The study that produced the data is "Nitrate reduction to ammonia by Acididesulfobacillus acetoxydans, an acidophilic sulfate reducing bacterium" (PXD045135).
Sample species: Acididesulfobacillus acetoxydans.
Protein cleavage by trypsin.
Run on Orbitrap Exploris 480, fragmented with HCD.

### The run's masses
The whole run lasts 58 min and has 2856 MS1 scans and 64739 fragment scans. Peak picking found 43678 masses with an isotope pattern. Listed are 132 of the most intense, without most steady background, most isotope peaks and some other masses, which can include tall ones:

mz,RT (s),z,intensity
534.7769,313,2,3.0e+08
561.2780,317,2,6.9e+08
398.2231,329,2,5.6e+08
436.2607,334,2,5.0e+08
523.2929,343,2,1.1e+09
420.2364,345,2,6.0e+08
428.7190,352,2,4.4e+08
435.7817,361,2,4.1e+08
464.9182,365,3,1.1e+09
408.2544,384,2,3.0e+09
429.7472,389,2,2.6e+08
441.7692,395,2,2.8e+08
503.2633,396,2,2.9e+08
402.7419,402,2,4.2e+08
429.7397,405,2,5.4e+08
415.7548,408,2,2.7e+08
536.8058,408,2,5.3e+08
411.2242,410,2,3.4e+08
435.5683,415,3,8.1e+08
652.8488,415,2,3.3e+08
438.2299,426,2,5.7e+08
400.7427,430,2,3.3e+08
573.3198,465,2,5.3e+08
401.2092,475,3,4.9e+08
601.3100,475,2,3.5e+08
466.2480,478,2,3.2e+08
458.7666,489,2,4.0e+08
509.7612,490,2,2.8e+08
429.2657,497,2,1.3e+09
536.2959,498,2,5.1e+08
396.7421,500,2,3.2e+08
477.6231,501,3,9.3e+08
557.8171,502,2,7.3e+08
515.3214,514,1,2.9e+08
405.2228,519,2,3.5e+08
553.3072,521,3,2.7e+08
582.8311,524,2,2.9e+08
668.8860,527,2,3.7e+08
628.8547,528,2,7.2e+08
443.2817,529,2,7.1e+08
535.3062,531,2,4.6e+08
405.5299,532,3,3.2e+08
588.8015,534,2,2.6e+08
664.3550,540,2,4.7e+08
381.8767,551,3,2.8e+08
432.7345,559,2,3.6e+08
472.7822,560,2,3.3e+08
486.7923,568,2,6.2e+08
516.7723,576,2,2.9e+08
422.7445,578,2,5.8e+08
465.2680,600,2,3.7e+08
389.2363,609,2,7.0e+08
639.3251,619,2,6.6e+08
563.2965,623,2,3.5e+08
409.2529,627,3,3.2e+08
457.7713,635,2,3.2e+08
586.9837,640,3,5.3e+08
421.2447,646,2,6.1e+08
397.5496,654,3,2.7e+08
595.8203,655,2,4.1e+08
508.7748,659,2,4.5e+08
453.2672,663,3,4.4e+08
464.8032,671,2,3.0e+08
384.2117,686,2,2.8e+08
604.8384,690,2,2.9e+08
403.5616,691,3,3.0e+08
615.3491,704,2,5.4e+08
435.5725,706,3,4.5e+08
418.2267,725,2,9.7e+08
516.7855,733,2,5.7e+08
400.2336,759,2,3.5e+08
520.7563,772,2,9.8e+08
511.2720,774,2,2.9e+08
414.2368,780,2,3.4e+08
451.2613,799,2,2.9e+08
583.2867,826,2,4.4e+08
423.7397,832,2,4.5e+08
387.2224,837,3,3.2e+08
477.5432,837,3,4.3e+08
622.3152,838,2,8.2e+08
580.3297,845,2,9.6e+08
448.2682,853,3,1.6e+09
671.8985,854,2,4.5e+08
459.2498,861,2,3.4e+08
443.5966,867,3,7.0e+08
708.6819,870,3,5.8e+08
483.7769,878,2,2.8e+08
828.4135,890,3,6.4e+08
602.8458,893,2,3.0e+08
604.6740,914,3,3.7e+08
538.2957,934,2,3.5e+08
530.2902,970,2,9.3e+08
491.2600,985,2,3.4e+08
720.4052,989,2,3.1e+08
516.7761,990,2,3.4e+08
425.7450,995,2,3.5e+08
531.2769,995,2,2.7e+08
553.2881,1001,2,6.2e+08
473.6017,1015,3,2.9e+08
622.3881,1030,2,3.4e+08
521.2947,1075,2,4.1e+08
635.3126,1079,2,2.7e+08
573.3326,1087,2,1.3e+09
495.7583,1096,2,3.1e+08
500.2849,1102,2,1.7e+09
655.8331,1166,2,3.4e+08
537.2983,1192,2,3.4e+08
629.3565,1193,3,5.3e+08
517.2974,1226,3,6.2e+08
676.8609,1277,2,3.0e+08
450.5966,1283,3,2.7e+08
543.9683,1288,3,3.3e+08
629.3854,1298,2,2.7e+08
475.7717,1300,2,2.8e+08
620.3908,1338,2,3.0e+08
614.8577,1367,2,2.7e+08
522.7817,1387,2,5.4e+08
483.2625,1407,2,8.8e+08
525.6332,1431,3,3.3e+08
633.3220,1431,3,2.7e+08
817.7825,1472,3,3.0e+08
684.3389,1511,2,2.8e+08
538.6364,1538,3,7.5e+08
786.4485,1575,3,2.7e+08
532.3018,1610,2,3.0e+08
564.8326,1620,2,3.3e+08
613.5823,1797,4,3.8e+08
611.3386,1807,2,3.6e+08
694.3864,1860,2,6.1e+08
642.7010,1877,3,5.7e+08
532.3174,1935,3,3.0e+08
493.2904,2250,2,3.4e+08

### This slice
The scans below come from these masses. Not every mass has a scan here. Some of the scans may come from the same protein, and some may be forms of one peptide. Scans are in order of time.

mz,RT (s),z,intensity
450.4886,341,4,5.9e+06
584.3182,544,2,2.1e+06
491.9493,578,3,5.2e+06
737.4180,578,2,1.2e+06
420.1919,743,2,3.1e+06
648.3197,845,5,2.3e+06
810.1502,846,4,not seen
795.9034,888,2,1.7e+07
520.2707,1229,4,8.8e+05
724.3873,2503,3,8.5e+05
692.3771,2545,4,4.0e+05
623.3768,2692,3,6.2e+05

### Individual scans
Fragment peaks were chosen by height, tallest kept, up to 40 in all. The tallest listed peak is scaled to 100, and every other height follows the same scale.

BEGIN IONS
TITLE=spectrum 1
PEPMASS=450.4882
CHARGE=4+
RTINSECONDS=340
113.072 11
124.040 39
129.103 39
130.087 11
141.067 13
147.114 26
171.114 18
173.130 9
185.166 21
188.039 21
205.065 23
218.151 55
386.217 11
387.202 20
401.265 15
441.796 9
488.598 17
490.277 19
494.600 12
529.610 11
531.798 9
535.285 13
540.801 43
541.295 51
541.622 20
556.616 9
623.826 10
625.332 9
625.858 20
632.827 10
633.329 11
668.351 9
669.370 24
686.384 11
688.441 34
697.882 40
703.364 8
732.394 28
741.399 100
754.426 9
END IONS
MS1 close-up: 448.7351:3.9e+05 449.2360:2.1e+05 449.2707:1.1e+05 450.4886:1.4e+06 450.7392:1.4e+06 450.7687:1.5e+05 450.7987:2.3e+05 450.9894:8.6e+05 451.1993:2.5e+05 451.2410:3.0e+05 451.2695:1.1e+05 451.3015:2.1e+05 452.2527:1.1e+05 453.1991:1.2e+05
What each peak is:
mz,ion
147.114,y1
218.151,y2
686.384,y7
490.277,y9^2
540.801,y10^2
625.858,y12^2
669.370,y13^2
697.882,y14^2
741.399,y15^2
494.600,y15^3
171.114,b2
129.103,y1-H2O
130.087,y1-NH3
531.798,y10-H2O^2
732.394,y15-H2O^2
205.065,int GM(ox)
Best candidate: IGM(ox)SGSGLTHRPAGKDAK (very high)
From: Acetate kinase (ackA, A0A8S0Y446)

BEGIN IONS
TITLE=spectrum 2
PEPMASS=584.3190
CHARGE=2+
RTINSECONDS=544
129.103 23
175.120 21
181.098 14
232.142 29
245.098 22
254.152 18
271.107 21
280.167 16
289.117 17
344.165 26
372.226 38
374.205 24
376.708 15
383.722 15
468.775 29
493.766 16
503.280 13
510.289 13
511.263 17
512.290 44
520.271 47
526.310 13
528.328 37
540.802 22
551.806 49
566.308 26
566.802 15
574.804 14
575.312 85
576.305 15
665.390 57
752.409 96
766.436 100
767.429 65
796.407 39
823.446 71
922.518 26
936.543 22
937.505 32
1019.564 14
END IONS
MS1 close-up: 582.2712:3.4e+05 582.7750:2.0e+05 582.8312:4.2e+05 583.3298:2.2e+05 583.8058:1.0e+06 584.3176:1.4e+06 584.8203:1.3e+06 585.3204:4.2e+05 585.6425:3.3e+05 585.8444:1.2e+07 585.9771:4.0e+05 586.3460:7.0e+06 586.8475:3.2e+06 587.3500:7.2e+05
What each peak is:
mz,ion
372.226,y4
528.328,y5
665.390,y6
766.436,y7
383.722,y7^2
936.543,y9
468.775,y9^2
512.290,y10^2
540.802,y11^2
289.117,b4
796.407,b8
511.263,b11^2
129.103,y1-H2O
271.107,b4-H2O
575.312,precursor-H2O^2
Best candidate: SGSGLTHRPAGK (very high)
From: Acetate kinase (ackA, A0A8S0Y446)

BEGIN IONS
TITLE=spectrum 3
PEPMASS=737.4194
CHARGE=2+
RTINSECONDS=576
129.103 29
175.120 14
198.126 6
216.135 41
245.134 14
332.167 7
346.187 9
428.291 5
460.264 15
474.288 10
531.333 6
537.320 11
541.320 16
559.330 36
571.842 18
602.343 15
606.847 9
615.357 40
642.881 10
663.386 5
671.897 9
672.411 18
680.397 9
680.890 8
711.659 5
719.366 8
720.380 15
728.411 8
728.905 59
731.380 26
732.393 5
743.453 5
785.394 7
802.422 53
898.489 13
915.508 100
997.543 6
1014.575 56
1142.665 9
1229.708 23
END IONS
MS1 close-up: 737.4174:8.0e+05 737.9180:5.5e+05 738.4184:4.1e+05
What each peak is:
mz,ion
346.187,y3
474.288,y4
602.343,y5
731.380,y6
802.422,y7
915.508,y8
1014.575,y9
1142.665,y10
571.842,y10^2
1229.708,y11
615.357,y11^2
671.897,y12^2
245.134,b2
332.167,b3
460.264,b4
559.330,b5
672.411,b6
743.453,b7
642.881,b11^2
785.394,y7-NH3
898.489,y8-NH3
997.543,y9-NH3
606.847,y11-NH3^2
663.386,y12-NH3^2
541.320,b5-H2O
531.333,a5
728.411,precursor-H2O^2
728.905,precursor-NH3^2
198.126,int SK-H2O
216.135,int SK
428.291,int LSKV
Best candidate: MLSKVLAEQKRGN (very high)
From: Interconverting Keto-and Enol-Groups (DEACI_1564, A0A8S0W887)

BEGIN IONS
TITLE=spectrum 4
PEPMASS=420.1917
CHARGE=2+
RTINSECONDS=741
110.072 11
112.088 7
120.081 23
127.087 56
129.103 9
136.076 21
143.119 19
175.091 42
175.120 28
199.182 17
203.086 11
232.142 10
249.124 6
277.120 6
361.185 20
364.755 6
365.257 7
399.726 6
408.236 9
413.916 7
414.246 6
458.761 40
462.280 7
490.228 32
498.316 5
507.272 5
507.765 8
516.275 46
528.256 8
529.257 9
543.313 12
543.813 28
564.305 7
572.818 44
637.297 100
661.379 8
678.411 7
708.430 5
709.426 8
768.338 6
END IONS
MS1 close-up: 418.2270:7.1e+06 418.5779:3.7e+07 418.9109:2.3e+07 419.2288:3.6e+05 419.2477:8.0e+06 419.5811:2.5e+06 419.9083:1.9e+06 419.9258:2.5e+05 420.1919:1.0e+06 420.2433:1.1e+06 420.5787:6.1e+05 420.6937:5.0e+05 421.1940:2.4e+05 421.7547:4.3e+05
What each peak is:
mz,ion
175.120,y1
232.142,y2
361.185,y3
490.228,y4
637.297,y5
768.338,y6
203.086,b2
175.091,a2
112.088,immonium R-NH3
120.081,immonium F
Best candidate: AMFEEGR (very high)
From: Aminotransferase (DEACI_0575, A0A8S0WNT7)

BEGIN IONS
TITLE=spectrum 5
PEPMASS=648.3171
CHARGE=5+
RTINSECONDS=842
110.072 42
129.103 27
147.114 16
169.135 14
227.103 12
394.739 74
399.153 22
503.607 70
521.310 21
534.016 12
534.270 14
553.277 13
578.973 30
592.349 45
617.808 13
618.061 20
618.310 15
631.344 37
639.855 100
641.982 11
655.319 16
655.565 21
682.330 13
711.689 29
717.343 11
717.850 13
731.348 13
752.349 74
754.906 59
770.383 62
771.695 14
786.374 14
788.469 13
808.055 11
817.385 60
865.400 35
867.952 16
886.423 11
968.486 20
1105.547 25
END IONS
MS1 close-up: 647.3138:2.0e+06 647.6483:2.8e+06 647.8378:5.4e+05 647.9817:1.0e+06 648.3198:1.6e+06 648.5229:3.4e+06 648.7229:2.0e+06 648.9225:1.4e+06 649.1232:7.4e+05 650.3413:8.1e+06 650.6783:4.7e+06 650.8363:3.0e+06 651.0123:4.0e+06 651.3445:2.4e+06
What each peak is:
mz,ion
147.114,y1
521.310,y5
592.349,y6
788.469,y8
394.739,y8^2
754.906,y15^2
503.607,y15^3
867.952,y17^2
578.973,y17^3
711.689,y21^3
770.383,b8
968.486,b10
1105.547,b11
553.277,b11^2
752.349,b15^2
865.400,b17^2
771.695,b23^3
817.385,b24^3
129.103,y1-H2O
227.103,int PE
399.153,int PEGD
110.072,immonium H
Best candidate: AAAGERVDPTHPEGDPEPGGRSEHPVAFGVAK (high)
From: Glycosyl transferase group 1 (DEACI_0249, A0A8S0VVJ3)

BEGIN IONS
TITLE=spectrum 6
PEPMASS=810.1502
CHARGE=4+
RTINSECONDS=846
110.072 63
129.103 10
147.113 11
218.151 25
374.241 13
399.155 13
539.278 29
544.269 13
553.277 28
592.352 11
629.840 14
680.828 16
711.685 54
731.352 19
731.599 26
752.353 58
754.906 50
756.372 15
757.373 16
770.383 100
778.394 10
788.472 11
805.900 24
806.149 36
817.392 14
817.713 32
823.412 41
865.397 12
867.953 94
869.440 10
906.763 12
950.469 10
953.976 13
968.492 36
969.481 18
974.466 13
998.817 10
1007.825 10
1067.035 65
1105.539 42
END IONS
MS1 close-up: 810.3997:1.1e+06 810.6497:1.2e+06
Same neutral mass as scan 5, in a different charge state and at about the same time. Recurring here: that scan's b15^2, b17^2, y1, y6, y8, y15^2, y17^2 and y21^3.
What each peak is:
mz,ion
147.113,y1
218.151,y2
374.241,y4
592.352,y6
788.472,y8
754.906,y15^2
867.953,y17^2
953.976,y19^2
1067.035,y21^2
711.685,y21^3
757.373,y22^3
823.412,y24^3
770.383,b8
968.492,b10
1105.539,b11
553.277,b11^2
752.353,b15^2
865.397,b17^2
974.466,b29^3
129.103,y1-H2O
950.469,b10-H2O
544.269,b11-H2O^2
805.900,precursor-NH3^4
399.155,int PEGD
110.072,immonium H
806.149,precursor-NH3^4 M+1
Best candidate: AAAGERVDPTHPEGDPEPGGRSEHPVAFGVAK (high)
From: Glycosyl transferase group 1 (DEACI_0249, A0A8S0VVJ3)

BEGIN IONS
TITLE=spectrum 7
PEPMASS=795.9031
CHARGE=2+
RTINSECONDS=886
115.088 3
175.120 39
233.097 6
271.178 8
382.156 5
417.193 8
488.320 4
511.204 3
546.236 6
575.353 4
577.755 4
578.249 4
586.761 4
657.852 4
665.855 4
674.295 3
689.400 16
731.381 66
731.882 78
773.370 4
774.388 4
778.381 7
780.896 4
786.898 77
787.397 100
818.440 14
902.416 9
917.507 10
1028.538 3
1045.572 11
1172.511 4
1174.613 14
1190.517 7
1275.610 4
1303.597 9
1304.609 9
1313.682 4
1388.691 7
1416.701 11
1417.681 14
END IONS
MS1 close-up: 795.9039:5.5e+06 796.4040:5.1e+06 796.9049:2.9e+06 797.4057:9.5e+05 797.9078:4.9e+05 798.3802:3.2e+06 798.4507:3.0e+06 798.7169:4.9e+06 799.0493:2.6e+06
What each peak is:
mz,ion
175.120,y1
488.320,y4
575.353,y5
689.400,y6
818.440,y7
917.507,y8
1045.572,y9
1174.613,y10
665.855,y11^2
731.381,y12^2
417.193,b3
546.236,b4
674.295,b5
773.370,b6
902.416,b7
1190.517,b10
1303.597,b11
1416.701,b12
271.178,y2-NH3
1028.538,y9-NH3
1313.682,y11-NH3
1172.511,b10-H2O
586.761,b10-H2O^2
233.097,a2
1275.610,a11
1388.691,a12
786.898,precursor-H2O^2
787.397,precursor-NH3^2
731.882,y12^2 M+1
1304.609,b11 M+1
Best candidate: EMREQVENSSLIR (very high)
From: Aminotransferase (DEACI_0575, A0A8S0WNT7)

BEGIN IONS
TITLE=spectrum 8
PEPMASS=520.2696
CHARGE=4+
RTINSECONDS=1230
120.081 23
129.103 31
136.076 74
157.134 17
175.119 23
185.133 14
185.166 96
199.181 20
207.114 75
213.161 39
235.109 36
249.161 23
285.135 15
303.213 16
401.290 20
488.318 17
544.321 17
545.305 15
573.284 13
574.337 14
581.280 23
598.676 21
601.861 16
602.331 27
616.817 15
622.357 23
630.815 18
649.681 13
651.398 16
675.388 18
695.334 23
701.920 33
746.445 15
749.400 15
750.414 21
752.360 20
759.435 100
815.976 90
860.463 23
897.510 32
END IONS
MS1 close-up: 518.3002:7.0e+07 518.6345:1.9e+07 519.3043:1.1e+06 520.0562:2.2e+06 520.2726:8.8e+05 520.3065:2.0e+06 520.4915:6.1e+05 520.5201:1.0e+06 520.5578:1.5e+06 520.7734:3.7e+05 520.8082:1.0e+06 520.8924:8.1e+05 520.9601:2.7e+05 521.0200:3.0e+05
What each peak is:
mz,ion
175.119,y1
401.290,y3
488.318,y4
649.681,y16^3
581.280,b9^2
630.815,b10^2
695.334,b11^2
752.360,b12^2
Best candidate: MISREMREQVENSSLIR (high)
From: Aminotransferase (DEACI_0575, A0A8S0WNT7)

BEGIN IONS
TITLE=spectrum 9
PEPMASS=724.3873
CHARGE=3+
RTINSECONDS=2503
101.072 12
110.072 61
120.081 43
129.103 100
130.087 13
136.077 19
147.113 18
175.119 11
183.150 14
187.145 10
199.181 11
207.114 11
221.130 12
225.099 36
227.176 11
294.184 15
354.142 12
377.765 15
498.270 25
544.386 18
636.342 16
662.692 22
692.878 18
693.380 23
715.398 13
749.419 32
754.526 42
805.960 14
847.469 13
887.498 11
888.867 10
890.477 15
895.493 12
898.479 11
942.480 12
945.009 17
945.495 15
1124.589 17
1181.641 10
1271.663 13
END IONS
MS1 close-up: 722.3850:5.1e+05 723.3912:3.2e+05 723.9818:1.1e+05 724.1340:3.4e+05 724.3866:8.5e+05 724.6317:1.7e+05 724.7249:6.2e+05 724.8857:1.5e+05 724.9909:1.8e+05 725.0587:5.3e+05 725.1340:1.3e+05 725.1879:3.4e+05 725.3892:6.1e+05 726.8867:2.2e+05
What each peak is:
mz,ion
294.184,y2
895.493,y8
1124.589,y10
1271.663,y11
636.342,y11^2
692.878,y12^2
749.419,y13^2
805.960,y14^2
887.498,y15^2
945.009,y16^2
662.692,y17^3
101.072,a2
120.081,immonium F
136.077,immonium Y
693.380,y12^2 M+1
Best candidate: AGGPDYLLLFTQAKSVSEKF (high)
From: L-glutamate gamma-semialdehyde dehydrogenase (DEACI_1914, A0A8S0X513)

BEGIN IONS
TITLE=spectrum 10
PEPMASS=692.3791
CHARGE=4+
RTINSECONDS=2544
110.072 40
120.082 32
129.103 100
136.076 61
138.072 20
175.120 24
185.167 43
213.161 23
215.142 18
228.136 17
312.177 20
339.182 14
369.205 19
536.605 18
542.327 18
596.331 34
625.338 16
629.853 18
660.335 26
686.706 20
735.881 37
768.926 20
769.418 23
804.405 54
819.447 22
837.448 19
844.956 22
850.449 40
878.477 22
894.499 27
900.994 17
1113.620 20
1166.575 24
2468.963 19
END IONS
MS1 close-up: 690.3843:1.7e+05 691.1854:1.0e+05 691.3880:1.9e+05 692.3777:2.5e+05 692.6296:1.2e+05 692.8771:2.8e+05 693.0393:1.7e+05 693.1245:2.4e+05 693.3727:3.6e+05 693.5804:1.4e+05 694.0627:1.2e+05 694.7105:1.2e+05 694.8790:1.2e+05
What each peak is:
mz,ion
175.120,y1
312.177,y2
369.205,y3
596.331,y6
894.499,y9
625.338,y12^2
768.926,y15^2
850.449,y16^2
213.161,b2
542.327,b5
185.167,a2
228.136,int GAV
110.072,immonium H
136.076,immonium Y
Best candidate: LVLDTLVDPTYGVMQNLGQIGAVGHR (high)
From: Acetate kinase (ackA, A0A8S0Y446)

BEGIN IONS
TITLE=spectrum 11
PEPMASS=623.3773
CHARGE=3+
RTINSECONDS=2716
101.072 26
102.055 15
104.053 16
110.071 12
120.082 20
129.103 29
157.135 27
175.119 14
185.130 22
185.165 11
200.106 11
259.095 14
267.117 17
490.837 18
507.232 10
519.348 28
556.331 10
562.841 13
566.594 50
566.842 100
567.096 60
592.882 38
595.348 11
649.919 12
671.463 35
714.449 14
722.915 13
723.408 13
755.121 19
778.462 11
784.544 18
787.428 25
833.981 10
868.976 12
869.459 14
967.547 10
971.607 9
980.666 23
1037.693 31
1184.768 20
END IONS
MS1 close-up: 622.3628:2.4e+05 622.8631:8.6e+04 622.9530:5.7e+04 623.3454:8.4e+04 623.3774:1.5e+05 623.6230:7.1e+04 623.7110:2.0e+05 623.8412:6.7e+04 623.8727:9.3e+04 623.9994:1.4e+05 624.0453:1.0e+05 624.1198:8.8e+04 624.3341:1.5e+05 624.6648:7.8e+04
What each peak is:
mz,ion
175.119,y1
671.463,y6
784.544,y7
980.666,y9
490.837,y9^2
1037.693,y10
519.348,y10^2
1184.768,y11
592.882,y11^2
778.462,y14^2
185.130,b2
833.981,y15-NH3^2
157.135,a2
101.072,immonium Q
102.055,immonium E
120.082,immonium F
Best candidate: IAQEEIFGPVLALIKAR (very high)
From: L-glutamate gamma-semialdehyde dehydrogenase (DEACI_1914, A0A8S0X513)

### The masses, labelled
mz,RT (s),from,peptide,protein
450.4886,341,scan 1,IGM(ox)SGSGLTHRPAGKDAK,ackA
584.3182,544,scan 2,SGSGLTHRPAGK,ackA
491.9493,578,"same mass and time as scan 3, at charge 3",MLSKVLAEQKRGN,Interconverting Keto-and Enol-Groups (A0A8S0W887)
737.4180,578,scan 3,MLSKVLAEQKRGN,Interconverting Keto-and Enol-Groups (A0A8S0W887)
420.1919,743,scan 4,AMFEEGR,Aminotransferase (A0A8S0WNT7)
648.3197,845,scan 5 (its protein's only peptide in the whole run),AAAGERVDPTHPEGDPEPGGRSEHPVAFGVAK,Glycosyl transferase group 1 (A0A8S0VVJ3) (rests on one peptide)
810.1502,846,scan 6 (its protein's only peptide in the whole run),AAAGERVDPTHPEGDPEPGGRSEHPVAFGVAK,Glycosyl transferase group 1 (A0A8S0VVJ3) (rests on one peptide)
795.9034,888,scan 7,EMREQVENSSLIR,Aminotransferase (A0A8S0WNT7)
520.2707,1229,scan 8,MISREMREQVENSSLIR,Aminotransferase (A0A8S0WNT7)
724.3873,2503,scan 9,AGGPDYLLLFTQAKSVSEKF,L-glutamate gamma-semialdehyde dehydrogenase (A0A8S0X513)
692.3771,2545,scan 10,LVLDTLVDPTYGVMQNLGQIGAVGHR,ackA
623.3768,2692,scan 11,IAQEEIFGPVLALIKAR,L-glutamate gamma-semialdehyde dehydrogenase (A0A8S0X513)

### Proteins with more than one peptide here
- Scans 1, 2 and 10: 3 peptides of Acetate kinase (ackA, A0A8S0Y446). These scans cover residues 34-51 and 66-91 of its 399 residues.
- Scans 4, 7 and 8: 3 peptides of Aminotransferase (DEACI_0575, A0A8S0WNT7). These scans cover residues 1-24 of its 394 residues.
- Scans 9 and 11: 2 peptides of L-glutamate gamma-semialdehyde dehydrogenase (DEACI_1914, A0A8S0X513). These scans cover residues 411-427 and 495-514 of its 514 residues.